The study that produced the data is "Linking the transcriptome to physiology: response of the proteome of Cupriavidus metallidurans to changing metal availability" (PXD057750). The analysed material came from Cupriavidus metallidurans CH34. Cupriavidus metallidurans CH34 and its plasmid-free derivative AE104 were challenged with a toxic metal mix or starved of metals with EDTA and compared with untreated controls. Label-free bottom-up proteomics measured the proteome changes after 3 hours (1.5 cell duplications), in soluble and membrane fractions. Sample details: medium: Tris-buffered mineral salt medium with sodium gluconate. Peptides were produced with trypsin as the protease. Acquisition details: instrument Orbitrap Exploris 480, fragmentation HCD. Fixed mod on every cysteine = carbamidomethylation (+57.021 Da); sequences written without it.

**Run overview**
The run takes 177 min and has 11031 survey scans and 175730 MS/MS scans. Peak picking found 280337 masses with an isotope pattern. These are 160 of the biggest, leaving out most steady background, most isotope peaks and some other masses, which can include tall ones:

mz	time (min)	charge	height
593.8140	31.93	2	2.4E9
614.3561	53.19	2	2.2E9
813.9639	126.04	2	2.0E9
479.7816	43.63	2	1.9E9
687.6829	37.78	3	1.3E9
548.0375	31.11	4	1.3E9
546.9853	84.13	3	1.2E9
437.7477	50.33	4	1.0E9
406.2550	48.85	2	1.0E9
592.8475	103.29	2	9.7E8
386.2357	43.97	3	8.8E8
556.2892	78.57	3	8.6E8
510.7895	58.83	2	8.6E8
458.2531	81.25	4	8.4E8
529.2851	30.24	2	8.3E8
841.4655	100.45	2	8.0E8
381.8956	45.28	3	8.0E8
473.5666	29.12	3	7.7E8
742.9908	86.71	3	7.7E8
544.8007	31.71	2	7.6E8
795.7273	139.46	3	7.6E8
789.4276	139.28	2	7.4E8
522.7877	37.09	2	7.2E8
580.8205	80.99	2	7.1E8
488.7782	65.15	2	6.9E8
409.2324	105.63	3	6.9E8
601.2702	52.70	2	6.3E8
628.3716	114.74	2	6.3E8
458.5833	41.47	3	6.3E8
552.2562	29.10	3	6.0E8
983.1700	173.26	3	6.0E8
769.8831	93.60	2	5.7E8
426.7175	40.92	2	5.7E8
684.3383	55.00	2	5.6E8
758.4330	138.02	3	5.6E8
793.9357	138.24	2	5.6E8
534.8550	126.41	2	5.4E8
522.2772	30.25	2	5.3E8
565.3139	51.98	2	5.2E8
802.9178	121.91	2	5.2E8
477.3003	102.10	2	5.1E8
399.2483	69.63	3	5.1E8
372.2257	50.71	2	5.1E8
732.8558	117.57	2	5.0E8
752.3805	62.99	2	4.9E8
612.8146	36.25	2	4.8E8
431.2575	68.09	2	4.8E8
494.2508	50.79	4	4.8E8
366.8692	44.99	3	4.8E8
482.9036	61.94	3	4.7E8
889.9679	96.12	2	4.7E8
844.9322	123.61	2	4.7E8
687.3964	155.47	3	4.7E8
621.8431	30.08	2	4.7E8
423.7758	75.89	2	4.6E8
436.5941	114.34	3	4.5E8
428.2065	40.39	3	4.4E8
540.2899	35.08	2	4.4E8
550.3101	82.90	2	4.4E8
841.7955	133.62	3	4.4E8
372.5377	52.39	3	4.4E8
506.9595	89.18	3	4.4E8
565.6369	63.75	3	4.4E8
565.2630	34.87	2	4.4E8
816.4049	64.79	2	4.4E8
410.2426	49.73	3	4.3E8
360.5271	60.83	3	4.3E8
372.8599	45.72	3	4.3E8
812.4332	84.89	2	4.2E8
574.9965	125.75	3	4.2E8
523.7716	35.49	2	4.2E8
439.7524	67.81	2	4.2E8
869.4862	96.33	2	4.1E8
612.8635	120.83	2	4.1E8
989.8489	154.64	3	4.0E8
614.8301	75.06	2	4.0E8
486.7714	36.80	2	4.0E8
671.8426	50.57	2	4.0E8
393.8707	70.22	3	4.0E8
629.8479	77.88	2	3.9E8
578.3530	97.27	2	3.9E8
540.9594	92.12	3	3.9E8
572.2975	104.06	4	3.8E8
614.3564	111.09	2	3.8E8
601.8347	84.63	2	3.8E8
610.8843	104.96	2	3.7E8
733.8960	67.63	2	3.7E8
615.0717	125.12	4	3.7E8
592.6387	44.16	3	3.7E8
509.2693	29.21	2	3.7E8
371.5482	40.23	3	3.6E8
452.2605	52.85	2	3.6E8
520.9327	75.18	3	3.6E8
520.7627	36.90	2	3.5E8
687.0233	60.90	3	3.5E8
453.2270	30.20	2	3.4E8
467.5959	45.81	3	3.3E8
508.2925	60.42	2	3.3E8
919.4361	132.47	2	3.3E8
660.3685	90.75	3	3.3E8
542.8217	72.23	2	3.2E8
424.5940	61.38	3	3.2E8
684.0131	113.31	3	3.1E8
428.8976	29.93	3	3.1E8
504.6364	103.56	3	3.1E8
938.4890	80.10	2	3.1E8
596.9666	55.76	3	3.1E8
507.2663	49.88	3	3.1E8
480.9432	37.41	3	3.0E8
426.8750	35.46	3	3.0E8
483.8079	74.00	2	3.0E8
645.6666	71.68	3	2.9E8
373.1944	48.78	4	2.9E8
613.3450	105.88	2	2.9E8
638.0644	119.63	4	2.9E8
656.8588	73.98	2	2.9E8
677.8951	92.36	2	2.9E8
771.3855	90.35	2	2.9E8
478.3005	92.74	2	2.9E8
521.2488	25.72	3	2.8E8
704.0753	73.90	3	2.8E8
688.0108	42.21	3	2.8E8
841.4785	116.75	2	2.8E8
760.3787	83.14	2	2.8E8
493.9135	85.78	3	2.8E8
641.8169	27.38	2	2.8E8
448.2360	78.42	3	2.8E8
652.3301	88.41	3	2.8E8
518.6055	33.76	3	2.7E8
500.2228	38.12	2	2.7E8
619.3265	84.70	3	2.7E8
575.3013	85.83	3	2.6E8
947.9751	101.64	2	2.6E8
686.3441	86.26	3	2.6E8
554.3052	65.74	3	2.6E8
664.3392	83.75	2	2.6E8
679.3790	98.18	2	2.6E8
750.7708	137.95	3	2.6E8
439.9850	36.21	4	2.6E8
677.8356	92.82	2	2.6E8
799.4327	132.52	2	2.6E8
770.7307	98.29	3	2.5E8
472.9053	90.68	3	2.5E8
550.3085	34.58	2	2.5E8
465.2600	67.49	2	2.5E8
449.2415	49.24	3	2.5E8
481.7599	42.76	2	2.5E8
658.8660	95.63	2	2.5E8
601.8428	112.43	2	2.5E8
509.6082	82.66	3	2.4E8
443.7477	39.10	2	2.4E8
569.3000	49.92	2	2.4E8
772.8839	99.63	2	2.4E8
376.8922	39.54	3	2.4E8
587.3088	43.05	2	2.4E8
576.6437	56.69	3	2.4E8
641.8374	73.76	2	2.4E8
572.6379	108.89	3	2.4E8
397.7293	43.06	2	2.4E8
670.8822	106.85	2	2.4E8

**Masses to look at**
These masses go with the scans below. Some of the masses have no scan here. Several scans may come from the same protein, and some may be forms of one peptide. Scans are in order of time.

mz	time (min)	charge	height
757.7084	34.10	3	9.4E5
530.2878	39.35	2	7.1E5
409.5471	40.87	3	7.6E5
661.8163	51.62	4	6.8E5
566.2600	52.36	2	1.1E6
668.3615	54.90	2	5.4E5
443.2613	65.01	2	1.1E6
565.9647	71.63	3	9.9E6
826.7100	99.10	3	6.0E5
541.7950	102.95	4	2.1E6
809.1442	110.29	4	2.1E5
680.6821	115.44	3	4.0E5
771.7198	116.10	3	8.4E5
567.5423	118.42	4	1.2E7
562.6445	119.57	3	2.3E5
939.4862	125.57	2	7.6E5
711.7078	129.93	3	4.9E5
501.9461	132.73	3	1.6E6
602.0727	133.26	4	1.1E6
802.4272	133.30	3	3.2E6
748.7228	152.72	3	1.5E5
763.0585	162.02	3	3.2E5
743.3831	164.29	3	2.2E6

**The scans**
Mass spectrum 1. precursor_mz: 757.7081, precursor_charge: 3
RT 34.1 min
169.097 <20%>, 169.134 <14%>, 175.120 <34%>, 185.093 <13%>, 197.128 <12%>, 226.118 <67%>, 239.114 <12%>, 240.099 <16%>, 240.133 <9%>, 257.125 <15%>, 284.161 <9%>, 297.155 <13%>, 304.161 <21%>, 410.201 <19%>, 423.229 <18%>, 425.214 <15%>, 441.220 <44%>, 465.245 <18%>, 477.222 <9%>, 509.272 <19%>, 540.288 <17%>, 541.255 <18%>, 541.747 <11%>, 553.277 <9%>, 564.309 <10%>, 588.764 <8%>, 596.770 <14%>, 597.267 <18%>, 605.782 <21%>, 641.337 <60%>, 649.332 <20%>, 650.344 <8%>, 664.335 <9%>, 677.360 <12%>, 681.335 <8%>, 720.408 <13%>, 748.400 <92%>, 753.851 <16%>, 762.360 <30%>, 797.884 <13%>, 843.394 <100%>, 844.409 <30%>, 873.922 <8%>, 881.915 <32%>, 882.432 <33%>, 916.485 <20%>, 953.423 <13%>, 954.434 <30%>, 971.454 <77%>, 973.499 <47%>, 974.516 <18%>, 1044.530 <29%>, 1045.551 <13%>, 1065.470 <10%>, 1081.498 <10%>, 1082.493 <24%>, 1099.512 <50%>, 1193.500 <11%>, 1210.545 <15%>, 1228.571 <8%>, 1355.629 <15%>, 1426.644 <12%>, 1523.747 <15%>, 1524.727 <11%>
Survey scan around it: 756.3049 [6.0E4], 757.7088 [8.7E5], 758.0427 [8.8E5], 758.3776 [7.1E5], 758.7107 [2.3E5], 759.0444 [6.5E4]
Assigned peaks:
175.120: y1
304.161: y2
441.220: y3
540.288: y4
641.337: y5
843.394: y7
971.454: y8
1099.512: y9
1355.629: y12
1426.644: y13
762.360: y14++
797.884: y15++
881.915: y17++
197.128: b2
284.161: b3
509.272: b5
677.360: b7
748.400: b8
916.485: b10
973.499: b11
1044.530: b12
954.434: y8-NH3
477.222: y8-H2O++
1081.498: y9-H2O
1082.493: y9-NH3
541.255: y9-H2O++
541.747: y9-NH3++
1210.545: y10-NH3
605.782: y10-NH3++
753.851: y14-NH3++
169.134: a2
720.408: a8
169.097: int(PA)
185.093: int(PS)
226.118: int(PQ)
240.133: int(PAA)
257.125: int(QQ)
297.155: int(QPA)
410.201: int(PSPQ)
425.214: int(PAGAQ)
465.245: int(PQPAA)
Putative peptide: VPSPQPAAPAGAQQQSDTVHER, almost certain

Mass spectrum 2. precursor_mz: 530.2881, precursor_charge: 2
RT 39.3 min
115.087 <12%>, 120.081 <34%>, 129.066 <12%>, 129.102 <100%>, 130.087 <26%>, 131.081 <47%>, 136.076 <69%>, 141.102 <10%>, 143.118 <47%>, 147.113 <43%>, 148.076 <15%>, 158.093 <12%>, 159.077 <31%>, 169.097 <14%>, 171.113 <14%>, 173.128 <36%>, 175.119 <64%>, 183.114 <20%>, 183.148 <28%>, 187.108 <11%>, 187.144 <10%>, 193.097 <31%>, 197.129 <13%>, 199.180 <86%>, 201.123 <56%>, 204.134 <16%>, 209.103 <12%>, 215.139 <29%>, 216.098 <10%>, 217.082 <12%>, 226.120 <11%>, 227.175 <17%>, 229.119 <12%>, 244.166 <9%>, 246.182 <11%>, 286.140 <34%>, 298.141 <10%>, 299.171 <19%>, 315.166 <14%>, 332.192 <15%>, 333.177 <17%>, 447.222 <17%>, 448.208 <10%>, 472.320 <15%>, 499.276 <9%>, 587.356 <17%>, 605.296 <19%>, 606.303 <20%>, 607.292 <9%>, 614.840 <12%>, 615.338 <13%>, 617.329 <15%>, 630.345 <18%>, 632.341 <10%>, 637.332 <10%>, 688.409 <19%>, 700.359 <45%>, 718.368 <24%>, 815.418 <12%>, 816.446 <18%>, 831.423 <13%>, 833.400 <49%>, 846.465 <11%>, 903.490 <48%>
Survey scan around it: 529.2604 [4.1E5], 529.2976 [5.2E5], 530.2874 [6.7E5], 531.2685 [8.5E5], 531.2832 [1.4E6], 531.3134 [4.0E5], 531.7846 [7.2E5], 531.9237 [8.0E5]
Assigned peaks:
147.113: y1
332.192: y3
447.222: y4
617.329: y6
718.368: y7
833.400: y8
227.175: b2
129.102: y1-H2O
130.087: y1-NH3
201.123: y2-NH3
315.166: y3-NH3
700.359: y7-H2O
199.180: a2
286.140: int(GID)
Putative peptide: LIDTGIDNAK, almost certain

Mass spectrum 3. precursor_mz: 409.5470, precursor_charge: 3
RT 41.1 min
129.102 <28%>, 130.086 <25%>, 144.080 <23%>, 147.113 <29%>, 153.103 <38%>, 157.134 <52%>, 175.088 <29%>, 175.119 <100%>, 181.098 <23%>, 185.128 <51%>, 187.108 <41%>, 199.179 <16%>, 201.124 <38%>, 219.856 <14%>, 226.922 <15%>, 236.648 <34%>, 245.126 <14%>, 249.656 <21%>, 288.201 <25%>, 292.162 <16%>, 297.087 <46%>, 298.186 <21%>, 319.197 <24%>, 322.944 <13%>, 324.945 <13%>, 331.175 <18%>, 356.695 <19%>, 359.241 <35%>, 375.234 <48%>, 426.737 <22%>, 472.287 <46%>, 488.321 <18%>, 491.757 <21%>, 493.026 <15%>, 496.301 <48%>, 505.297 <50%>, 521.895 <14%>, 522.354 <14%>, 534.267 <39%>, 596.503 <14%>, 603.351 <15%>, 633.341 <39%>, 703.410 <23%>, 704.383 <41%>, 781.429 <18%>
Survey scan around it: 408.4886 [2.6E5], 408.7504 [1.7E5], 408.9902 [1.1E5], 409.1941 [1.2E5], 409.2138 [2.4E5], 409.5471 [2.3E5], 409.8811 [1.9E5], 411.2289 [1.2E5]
Assigned peaks:
175.119: y1
288.201: y2
359.241: y3
496.301: y4
298.186: y5++
781.429: y7
491.757: y10++
245.126: b2
Putative peptide: FPGGSGEVHALR, almost certain

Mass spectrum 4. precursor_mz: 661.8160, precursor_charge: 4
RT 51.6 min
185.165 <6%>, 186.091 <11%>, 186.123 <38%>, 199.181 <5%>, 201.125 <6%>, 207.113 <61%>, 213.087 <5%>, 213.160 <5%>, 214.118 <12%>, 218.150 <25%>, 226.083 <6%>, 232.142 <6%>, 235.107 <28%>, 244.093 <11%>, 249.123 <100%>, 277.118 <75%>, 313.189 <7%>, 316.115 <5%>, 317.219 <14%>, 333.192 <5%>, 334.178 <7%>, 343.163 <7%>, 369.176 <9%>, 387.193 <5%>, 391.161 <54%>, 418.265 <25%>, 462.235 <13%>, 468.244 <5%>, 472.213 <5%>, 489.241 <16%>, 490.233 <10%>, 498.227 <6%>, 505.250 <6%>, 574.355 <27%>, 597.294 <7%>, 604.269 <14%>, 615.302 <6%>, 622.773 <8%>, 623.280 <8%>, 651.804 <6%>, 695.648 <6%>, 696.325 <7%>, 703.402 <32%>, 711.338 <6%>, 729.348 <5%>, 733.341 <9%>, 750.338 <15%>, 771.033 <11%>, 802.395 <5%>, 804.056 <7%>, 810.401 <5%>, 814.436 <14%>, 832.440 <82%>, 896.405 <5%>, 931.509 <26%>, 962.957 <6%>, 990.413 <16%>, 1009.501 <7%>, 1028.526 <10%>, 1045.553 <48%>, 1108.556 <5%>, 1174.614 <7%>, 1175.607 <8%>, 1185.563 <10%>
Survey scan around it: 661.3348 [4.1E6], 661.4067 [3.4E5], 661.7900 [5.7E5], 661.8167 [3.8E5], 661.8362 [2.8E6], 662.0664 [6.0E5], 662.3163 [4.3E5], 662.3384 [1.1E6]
Assigned peaks:
651.804: y12++
896.405: b9
1009.501: b10
Putative peptide: QAPGQGLEDLGYISSSSAYPNYAQK, about even
Apparently also in the isolation window: FENVEEGVTVAK (2+), giving y2 218.150, b2 277.118, y3 317.219, b3 391.161, y4 418.265, b4 490.233, y6 574.355, y7 703.402, y8 832.440, y9 931.509, y10 1045.553

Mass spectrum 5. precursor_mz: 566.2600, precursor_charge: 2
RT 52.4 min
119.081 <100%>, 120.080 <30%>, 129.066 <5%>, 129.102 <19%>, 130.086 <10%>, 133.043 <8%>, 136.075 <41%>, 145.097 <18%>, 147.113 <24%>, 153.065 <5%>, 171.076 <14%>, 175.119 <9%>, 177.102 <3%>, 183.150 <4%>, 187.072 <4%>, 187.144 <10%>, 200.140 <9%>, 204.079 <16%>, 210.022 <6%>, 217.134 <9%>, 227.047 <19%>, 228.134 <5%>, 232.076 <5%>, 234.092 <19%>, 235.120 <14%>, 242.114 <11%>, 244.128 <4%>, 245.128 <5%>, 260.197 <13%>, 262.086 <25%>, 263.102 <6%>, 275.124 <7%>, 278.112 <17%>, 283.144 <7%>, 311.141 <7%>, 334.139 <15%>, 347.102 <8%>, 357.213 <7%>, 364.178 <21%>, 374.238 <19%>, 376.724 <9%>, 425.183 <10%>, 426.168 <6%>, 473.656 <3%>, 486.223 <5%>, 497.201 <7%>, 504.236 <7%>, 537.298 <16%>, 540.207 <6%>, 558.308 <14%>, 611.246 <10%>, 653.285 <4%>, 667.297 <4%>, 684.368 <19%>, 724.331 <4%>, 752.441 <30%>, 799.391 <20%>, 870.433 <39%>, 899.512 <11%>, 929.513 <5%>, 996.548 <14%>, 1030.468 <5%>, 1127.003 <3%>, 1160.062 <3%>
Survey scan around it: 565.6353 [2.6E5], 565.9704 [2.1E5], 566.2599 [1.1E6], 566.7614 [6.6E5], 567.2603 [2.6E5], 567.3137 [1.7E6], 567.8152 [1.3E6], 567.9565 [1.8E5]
Assigned peaks:
147.113: y1
260.197: y2
374.238: y3
537.298: y4
684.368: y5
799.391: y6
870.433: y7
1030.468: y8
262.086: b2
129.102: y1-H2O
130.086: y1-NH3
357.213: y3-NH3
234.092: a2
334.139: int(ADF)
347.102: int(CAD)
425.183: int(FYN)
497.201: int(ADFY)
540.207: int(DFYN)
120.080: imm F
133.043: imm C(cam)
136.075: imm Y
Putative peptide: TCADFYNIK, almost certain

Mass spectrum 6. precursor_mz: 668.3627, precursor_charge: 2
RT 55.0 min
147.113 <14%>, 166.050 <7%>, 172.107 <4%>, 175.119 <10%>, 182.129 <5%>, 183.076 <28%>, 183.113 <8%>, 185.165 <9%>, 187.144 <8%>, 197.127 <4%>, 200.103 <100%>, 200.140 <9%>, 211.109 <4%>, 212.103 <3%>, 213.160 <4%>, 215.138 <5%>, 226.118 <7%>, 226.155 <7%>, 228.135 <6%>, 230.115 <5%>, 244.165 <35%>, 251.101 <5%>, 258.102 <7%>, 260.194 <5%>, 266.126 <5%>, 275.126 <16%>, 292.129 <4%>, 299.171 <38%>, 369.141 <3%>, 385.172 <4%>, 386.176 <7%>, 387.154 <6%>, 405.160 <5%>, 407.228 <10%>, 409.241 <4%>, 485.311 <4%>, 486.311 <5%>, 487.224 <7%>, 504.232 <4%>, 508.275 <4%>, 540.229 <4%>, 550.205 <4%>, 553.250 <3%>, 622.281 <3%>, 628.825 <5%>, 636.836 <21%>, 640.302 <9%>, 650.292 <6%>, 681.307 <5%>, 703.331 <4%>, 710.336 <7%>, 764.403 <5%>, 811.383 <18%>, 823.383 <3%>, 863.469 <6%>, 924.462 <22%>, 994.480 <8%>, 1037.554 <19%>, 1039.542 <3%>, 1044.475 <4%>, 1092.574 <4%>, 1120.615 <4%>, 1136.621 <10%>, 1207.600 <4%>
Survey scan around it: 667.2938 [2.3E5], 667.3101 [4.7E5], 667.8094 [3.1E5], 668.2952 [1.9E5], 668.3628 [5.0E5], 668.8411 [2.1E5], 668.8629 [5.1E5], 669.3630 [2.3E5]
Assigned peaks:
147.113: y1
244.165: y2
407.228: y3
508.275: y4
710.336: y6
811.383: y7
924.462: y8
1037.554: y9
1136.621: y10
200.103: b2
299.171: b3
226.155: y2-H2O
183.076: b2-NH3
172.107: a2
185.165: int(VI-CO)
187.144: int(IT-CO)
197.127: int(IT-H2O)
200.140: int(QV-CO)
213.160: int(VI)
215.138: int(IT)
228.135: int(QV)
405.160: int(TSDT)
Putative peptide: AQVIITSDTYPK, almost certain

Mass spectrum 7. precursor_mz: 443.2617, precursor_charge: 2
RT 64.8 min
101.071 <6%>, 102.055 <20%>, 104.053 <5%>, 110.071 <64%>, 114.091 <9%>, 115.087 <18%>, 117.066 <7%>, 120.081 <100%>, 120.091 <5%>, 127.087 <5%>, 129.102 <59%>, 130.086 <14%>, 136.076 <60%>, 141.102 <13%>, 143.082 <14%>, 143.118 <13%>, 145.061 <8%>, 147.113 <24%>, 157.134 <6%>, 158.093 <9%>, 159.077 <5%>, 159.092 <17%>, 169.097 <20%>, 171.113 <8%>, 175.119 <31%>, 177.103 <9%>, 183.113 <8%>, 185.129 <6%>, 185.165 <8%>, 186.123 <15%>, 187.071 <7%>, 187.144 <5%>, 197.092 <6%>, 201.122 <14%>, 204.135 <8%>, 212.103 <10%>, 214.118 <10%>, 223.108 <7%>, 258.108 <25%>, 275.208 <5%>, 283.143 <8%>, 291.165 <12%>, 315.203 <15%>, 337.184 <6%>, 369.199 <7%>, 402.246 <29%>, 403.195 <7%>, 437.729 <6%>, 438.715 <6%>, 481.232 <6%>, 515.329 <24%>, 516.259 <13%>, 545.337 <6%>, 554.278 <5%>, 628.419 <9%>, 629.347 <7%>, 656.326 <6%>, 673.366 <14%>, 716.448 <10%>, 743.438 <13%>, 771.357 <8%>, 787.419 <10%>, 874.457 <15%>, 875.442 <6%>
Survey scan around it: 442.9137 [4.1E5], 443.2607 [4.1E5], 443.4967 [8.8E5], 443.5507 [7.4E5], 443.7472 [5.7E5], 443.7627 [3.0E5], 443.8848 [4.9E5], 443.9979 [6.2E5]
Assigned peaks:
175.119: y1
402.246: y4
515.329: y5
628.419: y6
743.438: y7
143.082: b2
258.108: b3
158.093: y1-NH3
115.087: a2
Putative peptide: AADILGIGR, almost certain

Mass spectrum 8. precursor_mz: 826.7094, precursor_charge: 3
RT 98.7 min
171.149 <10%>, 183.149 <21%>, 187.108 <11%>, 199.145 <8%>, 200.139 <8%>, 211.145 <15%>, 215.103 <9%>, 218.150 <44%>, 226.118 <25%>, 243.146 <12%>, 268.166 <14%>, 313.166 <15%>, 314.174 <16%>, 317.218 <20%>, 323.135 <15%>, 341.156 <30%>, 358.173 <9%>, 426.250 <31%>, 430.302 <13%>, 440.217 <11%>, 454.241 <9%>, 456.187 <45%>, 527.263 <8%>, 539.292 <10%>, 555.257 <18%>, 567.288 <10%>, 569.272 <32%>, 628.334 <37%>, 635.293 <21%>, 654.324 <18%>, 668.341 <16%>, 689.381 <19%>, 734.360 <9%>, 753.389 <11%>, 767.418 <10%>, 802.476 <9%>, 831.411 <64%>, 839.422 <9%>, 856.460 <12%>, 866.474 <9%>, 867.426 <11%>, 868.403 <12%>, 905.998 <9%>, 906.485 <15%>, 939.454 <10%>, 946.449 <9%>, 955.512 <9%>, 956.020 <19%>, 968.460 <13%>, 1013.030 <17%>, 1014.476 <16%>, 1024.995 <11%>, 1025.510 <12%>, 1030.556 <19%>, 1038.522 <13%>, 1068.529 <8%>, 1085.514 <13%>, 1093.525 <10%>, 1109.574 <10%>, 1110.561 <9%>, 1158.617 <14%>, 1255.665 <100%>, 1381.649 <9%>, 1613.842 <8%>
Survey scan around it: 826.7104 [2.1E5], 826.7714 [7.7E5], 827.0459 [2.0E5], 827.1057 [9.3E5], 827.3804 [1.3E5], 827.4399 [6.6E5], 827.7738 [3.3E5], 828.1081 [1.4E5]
Assigned peaks:
635.293: y6
734.360: y7
831.411: y8
946.449: y9
1093.525: y10
1014.476: b9
1085.514: b10
Putative peptide: VAEHPADFFAGQDFDPVGACATR, highly likely

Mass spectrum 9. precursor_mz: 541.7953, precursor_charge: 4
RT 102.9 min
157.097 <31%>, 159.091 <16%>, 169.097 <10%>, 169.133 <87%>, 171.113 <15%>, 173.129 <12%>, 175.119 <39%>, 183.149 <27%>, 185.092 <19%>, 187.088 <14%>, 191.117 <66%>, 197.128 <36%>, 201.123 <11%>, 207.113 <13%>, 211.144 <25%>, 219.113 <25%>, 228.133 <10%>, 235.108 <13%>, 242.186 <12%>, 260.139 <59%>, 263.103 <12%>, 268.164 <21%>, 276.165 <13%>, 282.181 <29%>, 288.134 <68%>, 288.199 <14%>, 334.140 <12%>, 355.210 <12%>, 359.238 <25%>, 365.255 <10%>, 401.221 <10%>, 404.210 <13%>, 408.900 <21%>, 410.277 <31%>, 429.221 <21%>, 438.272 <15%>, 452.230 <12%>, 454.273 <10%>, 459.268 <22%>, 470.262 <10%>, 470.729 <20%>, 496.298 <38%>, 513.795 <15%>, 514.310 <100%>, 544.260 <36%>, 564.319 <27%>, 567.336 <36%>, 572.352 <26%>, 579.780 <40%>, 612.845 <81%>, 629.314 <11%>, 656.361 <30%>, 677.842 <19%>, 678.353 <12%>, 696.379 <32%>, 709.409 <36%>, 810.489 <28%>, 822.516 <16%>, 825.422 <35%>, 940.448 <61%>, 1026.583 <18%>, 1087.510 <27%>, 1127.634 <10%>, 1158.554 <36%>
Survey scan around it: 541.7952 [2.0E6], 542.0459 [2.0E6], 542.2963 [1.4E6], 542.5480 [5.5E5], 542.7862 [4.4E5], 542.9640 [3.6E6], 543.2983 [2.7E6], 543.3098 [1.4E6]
Assigned peaks:
175.119: y1
359.238: y3
496.298: y4
567.336: y5
696.379: y6
825.422: y7
940.448: y8
470.729: y8++
1087.510: y9
544.260: y9++
1158.554: y10
579.780: y10++
629.314: y11++
677.842: y12++
452.230: y12+++
288.134: b2
401.221: b3
810.489: b7
454.273: b8++
404.210: y7-H2O++
260.139: a2
169.097: int(AP)
169.133: int(PV-CO)
171.113: int(VA)
183.149: int(PL-CO)
191.117: int(AF-CO)
197.128: int(PV)
211.144: int(PL)
219.113: int(AF)
235.108: int(FD-CO)
242.186: int(IK)
263.103: int(FD)
268.164: int(APV)
282.181: int(PLA)
334.140: int(AFD)
410.277: int(KPLA)
159.091: imm W
Putative peptide: TWIKPLAPVAFDEEAHALR, almost certain

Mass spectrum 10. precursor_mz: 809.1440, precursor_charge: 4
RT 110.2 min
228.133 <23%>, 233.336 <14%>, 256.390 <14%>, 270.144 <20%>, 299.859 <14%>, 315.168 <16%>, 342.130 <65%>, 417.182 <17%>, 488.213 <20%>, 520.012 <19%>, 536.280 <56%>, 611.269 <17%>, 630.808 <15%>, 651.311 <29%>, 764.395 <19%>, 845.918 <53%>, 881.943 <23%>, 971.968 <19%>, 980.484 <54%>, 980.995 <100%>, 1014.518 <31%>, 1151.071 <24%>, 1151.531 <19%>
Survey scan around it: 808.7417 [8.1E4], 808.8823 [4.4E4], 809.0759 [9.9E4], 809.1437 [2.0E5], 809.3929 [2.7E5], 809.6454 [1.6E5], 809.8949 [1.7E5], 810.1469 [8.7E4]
Assigned peaks:
536.280: y4
651.311: y5
764.395: y6
1014.518: y8
845.918: y14++
980.484: y17++
971.968: y17-NH3++
417.182: b4-H2O
488.213: b5-H2O
228.133: int(VQ)
270.144: int(PTA)
315.168: int(SVQ)
342.130: int(PED)
611.269: int(PEDPTA)
Putative peptide: EASFASVQIPEDPTAPQQHADHLLN[Deamidated]DVFR, highly likely

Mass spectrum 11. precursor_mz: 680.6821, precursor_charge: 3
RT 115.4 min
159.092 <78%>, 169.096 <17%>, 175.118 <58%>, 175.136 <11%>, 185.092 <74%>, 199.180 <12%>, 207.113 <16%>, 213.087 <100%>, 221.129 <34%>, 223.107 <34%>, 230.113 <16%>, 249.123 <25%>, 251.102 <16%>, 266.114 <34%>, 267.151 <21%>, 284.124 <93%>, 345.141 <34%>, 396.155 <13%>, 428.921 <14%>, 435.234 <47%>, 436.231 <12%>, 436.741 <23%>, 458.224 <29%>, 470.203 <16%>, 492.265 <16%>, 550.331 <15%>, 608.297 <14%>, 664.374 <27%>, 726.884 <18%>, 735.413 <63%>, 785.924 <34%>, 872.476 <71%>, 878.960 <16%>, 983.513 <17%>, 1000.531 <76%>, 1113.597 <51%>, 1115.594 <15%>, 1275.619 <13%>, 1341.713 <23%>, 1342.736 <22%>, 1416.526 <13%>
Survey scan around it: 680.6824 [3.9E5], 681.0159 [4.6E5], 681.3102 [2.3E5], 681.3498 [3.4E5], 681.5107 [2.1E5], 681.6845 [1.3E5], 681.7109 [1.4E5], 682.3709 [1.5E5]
Assigned peaks:
175.118: y1
550.331: y4
664.374: y5
735.413: y6
872.476: y7
436.741: y7++
1000.531: y8
1113.597: y9
1341.713: y11
785.924: y13++
878.960: y14++
213.087: b2
284.124: b3
470.203: b4
983.513: y8-NH3
726.884: y12-NH3++
266.114: b3-H2O
185.092: a2
169.096: int(PA)
230.113: int(TQ)
345.141: int(TQD)
458.224: int(TQDI)
159.092: imm W
Putative peptide: DPAWTQDIIQHANYIVR, almost certain

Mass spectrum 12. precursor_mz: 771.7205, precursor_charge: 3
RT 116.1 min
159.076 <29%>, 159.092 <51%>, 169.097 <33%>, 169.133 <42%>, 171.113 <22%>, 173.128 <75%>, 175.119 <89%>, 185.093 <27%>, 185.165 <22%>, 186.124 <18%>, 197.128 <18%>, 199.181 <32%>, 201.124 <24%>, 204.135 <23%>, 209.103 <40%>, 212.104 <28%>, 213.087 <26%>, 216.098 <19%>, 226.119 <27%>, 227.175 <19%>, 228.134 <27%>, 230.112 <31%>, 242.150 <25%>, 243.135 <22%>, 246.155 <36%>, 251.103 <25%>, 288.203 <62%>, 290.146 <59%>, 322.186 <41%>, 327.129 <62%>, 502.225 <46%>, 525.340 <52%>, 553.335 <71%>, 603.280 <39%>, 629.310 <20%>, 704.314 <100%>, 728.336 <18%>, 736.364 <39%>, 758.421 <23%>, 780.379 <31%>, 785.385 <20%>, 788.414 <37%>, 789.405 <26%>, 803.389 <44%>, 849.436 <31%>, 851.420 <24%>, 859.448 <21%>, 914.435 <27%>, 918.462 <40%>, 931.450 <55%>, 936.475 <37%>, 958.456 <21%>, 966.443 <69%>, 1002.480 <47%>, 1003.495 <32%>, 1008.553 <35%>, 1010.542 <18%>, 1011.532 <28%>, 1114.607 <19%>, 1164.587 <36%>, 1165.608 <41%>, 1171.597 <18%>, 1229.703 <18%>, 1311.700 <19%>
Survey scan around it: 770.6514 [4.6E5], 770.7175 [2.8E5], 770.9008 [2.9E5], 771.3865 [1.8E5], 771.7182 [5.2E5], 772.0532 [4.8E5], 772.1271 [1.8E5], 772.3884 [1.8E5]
Assigned peaks:
175.119: y1
290.146: y2
502.225: y4
603.280: y5
704.314: y6
803.389: y7
931.450: y8
1002.480: y9
209.103: b2
322.186: b3
736.364: b7
849.436: b8
936.475: b9
1164.587: b11
785.385: y7-H2O
780.379: y14-H2O++
918.462: b9-H2O
1003.495: b19-H2O++
Putative peptide: AHLIDADLSIDFAQVTTPDDR, almost certain

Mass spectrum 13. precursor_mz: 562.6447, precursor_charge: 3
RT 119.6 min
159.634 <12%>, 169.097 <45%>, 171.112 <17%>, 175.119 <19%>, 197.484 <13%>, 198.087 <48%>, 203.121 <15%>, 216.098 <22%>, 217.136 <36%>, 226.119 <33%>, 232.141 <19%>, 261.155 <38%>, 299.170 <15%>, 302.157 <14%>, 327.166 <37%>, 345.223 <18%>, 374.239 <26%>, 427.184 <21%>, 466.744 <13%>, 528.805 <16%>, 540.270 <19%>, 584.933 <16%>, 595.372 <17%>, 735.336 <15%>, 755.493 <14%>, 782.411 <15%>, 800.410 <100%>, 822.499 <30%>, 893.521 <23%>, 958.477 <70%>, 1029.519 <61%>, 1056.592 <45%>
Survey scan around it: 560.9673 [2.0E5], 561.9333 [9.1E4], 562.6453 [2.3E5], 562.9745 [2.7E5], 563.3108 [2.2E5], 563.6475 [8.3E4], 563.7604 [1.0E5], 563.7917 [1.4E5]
Assigned peaks:
175.119: y1
232.141: y2
345.223: y3
595.372: y5
822.499: y7
893.521: y8
1056.592: y9
528.805: y9++
216.098: b3
198.087: b3-H2O
299.170: int(ANL)
Putative peptide: GSAAVMLYANLHLLGR, almost certain

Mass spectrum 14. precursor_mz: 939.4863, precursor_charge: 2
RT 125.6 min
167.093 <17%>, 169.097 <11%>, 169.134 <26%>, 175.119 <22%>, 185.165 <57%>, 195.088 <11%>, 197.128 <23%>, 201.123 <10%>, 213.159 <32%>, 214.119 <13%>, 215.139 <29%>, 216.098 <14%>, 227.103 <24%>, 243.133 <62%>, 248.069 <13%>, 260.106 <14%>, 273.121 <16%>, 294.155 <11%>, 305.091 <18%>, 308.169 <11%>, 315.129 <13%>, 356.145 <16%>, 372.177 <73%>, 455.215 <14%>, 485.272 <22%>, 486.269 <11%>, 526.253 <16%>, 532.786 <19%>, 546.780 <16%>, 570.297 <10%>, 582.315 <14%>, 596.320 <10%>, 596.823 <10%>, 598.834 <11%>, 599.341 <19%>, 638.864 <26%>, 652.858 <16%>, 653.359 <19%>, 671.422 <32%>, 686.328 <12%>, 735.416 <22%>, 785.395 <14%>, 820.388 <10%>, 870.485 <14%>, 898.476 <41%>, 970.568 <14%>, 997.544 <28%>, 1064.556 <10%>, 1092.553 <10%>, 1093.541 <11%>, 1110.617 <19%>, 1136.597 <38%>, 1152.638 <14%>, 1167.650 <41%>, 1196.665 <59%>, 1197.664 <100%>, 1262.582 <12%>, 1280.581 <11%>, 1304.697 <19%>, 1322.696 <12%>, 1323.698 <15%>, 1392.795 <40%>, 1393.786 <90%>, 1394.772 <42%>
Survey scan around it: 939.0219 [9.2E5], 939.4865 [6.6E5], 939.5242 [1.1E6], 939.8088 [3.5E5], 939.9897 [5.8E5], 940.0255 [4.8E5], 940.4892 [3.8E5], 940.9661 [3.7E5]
Assigned peaks:
1136.597: y10
1322.696: y12
214.119: b3
201.123: y2-NH3
1304.697: y12-H2O
652.858: y12-H2O++
653.359: y12-H2O++ iso1
1323.698: y12 iso1
Putative peptide: AAAENVSVPEEVAFFVAK, about even
Apparently also in the isolation window: IEELPVPELADGQVLVR (2+), giving y1 175.119, b2 243.133, b3 372.177, b5 582.315, y6 671.422, y9 970.568, y11 1196.665

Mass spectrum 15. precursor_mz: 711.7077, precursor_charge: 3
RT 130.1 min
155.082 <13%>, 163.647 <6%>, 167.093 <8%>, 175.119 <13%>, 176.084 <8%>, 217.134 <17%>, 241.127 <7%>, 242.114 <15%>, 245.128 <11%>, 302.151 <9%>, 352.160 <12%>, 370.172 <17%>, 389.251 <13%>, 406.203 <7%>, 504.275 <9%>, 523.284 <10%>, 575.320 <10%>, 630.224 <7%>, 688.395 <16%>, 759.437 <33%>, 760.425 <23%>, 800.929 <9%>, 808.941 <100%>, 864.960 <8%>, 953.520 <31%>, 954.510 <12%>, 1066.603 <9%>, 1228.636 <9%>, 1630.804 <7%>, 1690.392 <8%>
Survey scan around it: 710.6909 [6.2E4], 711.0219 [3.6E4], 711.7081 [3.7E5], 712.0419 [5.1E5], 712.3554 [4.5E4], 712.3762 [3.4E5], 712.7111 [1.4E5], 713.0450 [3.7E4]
Assigned peaks:
175.119: y1
389.251: y3
504.275: y4
575.320: y5
688.395: y6
759.437: y7
953.520: y9
1066.603: y10
760.425: y14++
808.941: y15++
245.128: b2
302.151: b3
217.134: a2
155.082: int(PG)
242.114: int(PGS)
370.172: int(PGSQ)
Putative peptide: FPGSQPPLNELGHALADITR, almost certain

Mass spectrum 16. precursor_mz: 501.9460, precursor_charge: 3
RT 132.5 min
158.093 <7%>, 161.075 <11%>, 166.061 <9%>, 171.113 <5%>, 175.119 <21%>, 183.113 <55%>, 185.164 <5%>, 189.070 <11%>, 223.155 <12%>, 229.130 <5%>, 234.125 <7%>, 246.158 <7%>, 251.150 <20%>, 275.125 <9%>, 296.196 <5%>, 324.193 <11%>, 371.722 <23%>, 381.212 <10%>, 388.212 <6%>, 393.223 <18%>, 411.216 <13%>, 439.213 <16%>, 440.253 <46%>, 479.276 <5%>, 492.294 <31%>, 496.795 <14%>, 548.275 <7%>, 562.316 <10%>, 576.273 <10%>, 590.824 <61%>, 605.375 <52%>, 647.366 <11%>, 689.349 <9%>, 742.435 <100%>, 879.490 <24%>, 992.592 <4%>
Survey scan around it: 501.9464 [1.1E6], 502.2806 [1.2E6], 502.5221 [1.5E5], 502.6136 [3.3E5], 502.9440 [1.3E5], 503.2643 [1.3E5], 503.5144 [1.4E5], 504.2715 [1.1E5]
Assigned peaks:
175.119: y1
246.158: y2
393.223: y3
492.294: y4
605.375: y5
742.435: y6
371.722: y6++
879.490: y7
440.253: y7++
992.592: y8
496.795: y8++
562.316: y9++
590.824: y10++
647.366: y11++
324.193: b3
381.212: b4
158.093: y1-NH3
229.130: y2-NH3
183.113: a2
296.196: a3
161.075: int(GM-CO)
171.113: int(IG)
189.070: int(GM)
223.155: int(LH-CO)
251.150: int(LH)
275.125: int(HH)
388.212: int(LHH)
439.213: int(GMLH)
Putative peptide: [Gln->pyro-Glu]-QVIGMLHHLVFAR, almost certain

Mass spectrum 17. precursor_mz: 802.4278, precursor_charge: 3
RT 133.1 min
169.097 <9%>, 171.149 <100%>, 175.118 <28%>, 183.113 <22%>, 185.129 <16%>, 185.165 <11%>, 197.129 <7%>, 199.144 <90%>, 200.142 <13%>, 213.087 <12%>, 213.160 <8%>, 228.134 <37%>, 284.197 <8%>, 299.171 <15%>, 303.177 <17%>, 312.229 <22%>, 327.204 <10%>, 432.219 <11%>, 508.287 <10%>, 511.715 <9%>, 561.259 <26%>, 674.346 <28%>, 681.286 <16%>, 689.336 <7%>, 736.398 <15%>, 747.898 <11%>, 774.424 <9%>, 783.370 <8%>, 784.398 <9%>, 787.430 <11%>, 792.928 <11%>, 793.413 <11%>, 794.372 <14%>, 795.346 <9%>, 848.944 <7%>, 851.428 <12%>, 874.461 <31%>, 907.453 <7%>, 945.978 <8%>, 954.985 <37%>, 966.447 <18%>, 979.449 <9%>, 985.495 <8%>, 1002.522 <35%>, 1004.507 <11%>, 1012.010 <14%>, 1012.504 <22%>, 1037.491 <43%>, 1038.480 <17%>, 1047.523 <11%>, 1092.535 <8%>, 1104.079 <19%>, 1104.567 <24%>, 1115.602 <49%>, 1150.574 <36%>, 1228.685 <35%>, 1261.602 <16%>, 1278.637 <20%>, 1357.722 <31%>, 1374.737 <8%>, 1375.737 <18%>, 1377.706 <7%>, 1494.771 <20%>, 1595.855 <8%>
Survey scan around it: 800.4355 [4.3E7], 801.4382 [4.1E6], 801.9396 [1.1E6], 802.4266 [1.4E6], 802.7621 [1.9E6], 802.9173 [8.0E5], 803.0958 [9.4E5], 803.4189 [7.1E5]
Assigned peaks:
175.118: y1
303.177: y2
432.219: y3
561.259: y4
674.346: y5
787.430: y6
874.461: y7
1002.522: y8
1115.602: y9
1228.685: y10
1357.722: y11
747.898: y12++
848.944: y14++
954.985: y16++
1012.010: y17++
1047.523: y18++
1104.079: y19++
199.144: b2
312.229: b3
985.495: y8-NH3
945.978: y16-H2O++
793.413: b8-NH3
171.149: a2
185.129: int(LA)
185.165: int(VL-CO)
213.087: int(PD)
213.160: int(VL)
284.197: int(VLA)
299.171: int(LAN)
681.286: int(PDTTHE)
1012.504: y17++ iso1
Putative peptide: VVLANPDTTHEILQSLLEEQR, almost certain
Apparently also in the isolation window: GAVVQLADDVEGYLR (2+), giving b3 228.134, b4 327.204, y4 508.287, y6 736.398, y7 851.428, y8 966.447, y9 1037.491, y10 1150.574, y11 1278.637, y12 1377.706

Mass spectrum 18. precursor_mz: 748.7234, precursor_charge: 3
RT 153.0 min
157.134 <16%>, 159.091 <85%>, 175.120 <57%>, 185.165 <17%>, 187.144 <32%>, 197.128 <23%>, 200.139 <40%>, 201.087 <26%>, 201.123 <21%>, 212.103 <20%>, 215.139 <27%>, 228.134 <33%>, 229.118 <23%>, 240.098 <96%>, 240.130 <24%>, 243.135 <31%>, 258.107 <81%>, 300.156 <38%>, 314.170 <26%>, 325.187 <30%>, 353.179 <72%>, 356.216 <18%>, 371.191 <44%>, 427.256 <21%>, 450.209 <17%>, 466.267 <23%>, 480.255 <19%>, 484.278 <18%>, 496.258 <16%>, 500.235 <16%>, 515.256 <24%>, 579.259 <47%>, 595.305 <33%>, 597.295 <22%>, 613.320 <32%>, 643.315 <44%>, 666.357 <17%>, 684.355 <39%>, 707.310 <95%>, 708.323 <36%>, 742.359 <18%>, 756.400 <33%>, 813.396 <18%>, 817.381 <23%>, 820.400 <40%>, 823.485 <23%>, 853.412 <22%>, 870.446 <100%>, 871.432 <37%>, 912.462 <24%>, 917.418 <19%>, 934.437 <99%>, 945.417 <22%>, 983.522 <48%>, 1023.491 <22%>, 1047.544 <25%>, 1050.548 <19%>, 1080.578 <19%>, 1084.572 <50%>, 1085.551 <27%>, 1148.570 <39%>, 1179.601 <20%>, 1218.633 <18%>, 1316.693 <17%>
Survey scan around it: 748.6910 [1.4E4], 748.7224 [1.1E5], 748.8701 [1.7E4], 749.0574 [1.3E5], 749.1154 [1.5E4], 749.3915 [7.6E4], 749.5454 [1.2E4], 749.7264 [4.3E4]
Assigned peaks:
175.120: y1
450.209: y3
579.259: y4
707.310: y5
820.400: y6
934.437: y7
1047.544: y8
1148.570: y9
258.107: b2
371.191: b3
484.278: b4
613.320: b5
684.355: b6
912.462: b8
983.522: b9
643.315: y5-CH4SO
756.400: y6-CH4SO
870.446: y7-CH4SO
917.418: y7-NH3
515.256: y8-H2O++
1084.572: y9-CH4SO
240.098: b2-H2O
353.179: b3-H2O
466.267: b4-H2O
595.305: b5-H2O
666.357: b6-H2O
187.144: int(LT-CO)
197.128: int(LT-H2O)
200.139: int(IN-CO)
201.087: int(EA)
201.123: int(LD-CO)
215.139: int(LT)
228.134: int(IN)
229.118: int(LD)
243.135: int(LE)
300.156: int(ALD)
314.170: int(LEA)
356.216: int(LLE)
427.256: int(LLEA)
Putative peptide: EQLLEALDALTINIQEM[Oxidation]QR, almost certain

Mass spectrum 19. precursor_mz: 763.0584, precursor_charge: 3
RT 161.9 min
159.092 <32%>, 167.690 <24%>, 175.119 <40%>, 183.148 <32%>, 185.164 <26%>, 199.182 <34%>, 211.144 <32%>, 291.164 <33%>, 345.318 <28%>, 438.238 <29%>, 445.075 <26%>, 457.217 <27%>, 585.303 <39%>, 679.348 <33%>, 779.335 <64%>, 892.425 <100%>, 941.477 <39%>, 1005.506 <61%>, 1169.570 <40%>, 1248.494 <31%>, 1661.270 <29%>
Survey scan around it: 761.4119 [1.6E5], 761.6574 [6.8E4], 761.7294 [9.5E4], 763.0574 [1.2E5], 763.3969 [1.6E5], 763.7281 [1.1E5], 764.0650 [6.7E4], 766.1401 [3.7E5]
Assigned peaks:
291.164: y3
438.238: y4
585.303: y5
941.477: y8
1169.570: y10
779.335: b6
892.425: b7
1005.506: b8
Putative peptide: YYHSLDLLLIDDIQFFSGK, highly likely

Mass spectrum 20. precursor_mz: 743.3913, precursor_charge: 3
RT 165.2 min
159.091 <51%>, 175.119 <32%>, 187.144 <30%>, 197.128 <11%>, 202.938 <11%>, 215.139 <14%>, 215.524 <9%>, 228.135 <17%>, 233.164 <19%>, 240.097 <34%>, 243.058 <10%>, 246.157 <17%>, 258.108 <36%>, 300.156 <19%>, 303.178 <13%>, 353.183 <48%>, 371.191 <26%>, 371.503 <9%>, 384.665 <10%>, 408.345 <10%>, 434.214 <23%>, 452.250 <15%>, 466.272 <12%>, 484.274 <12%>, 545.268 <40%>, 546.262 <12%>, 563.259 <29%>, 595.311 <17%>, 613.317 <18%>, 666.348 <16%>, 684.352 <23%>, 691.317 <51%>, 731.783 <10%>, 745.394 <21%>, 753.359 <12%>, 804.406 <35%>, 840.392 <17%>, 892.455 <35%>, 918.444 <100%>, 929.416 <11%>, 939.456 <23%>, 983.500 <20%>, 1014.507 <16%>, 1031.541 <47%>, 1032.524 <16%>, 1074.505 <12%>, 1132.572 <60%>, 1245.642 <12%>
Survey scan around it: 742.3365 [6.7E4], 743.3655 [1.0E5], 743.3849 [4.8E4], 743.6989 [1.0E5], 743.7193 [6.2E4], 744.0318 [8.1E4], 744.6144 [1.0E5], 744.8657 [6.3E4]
Relative to scan 18, the neutral mass is about 16.00 Da lighter. Shared peaks include that scan's b2, b3, b4, b5, b6, b9 and y1. Moved by the same mass: that scan's y3 to 434.214, y4 to 563.259, y5 to 691.317, y6 to 804.406, y7 to 918.444.
Assigned peaks:
175.119: y1
303.178: y2
434.214: y3
563.259: y4
691.317: y5
804.406: y6
918.444: y7
1031.541: y8
1132.572: y9
1245.642: y10
258.108: b2
371.191: b3
484.274: b4
613.317: b5
684.352: b6
983.500: b9
1014.507: y8-NH3
240.097: b2-H2O
353.183: b3-H2O
466.272: b4-H2O
595.311: b5-H2O
666.348: b6-H2O
187.144: int(LT-CO)
197.128: int(LT-H2O)
215.139: int(LT)
228.135: int(IN)
300.156: int(ALD)
Putative peptide: EQLLEALDALTINIQEMQR, almost certain

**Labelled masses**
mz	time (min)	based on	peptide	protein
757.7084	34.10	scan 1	VPSPQPAAPAGAQQQSDTVHER	dnaA
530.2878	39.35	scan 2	LIDTGIDNAK	Pyridoxal-dependent decarboxylase (Q1LR80)
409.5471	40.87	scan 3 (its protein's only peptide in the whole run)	FPGGSGEVHALR	metN (rests on one peptide)
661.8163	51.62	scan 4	QAPGQGLEDLGYISSSSAYPNYAQK (only a guess)	-
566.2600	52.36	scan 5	TCADFYNIK	dnaA
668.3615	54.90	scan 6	AQVIITSDTYPK	dnaA
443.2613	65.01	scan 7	AADILGIGR	Pyridoxal-dependent decarboxylase (Q1LR80)
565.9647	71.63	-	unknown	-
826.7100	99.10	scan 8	VAEHPADFFAGQDFDPVGACATR	Pyridoxal-dependent decarboxylase (Q1LR80)
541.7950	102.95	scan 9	TWIKPLAPVAFDEEAHALR	dnaA
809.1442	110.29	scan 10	EASFASVQIPEDPTAPQQHADHLLN[Deamidated]DVFR	Pyridoxal-dependent decarboxylase (Q1LR80)
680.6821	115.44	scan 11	DPAWTQDIIQHANYIVR	Pyridoxal-dependent decarboxylase (Q1LR80)
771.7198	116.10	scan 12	AHLIDADLSIDFAQVTTPDDR	yafJ
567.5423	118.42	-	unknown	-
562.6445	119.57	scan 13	GSAAVMLYANLHLLGR	Pyridoxal-dependent decarboxylase (Q1LR80)
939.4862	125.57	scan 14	AAAENVSVPEEVAFFVAK (uncertain)	dnaA, if the peptide is right
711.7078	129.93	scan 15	FPGSQPPLNELGHALADITR	yafJ
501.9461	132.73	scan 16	[Gln->pyro-Glu]-QVIGMLHHLVFAR	Pyridoxal-dependent decarboxylase (Q1LR80)
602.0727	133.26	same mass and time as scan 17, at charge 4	VVLANPDTTHEILQSLLEEQR	Pyridoxal-dependent decarboxylase (Q1LR80)
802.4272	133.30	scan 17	VVLANPDTTHEILQSLLEEQR	Pyridoxal-dependent decarboxylase (Q1LR80)
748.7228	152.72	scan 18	EQLLEALDALTINIQEM[Oxidation]QR	Pyridoxal-dependent decarboxylase (Q1LR80)
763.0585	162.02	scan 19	YYHSLDLLLIDDIQFFSGK	dnaA
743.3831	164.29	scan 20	EQLLEALDALTINIQEMQR	Pyridoxal-dependent decarboxylase (Q1LR80)

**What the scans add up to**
- Scans 1, 5, 6, 9 and 19: 5 peptides of Chromosomal replication initiator protein DnaA (dnaA, Q1LSI9). These scans cover residues 23-41, 220-241, 337-355, 374-385 and 494-502 of its 579 residues. Scan 14 may belong here too.
- Scans 2, 7, 8, 10, 11, 13, 16, 17, 18 and 20: 9 peptides of Pyridoxal-dependent decarboxylase (Rmet_0460, Q1LR80). These scans cover residues 45-96, 147-159, 239-247, 362-378, 394-409, 415-424, 469-487 and 514-534 of its 552 residues.
- Scans 12 and 15: 2 peptides of Glutamine amidotransferases class-II (yafJ, Q1LRD7). These scans cover residues 145-164 and 202-222 of its 276 residues.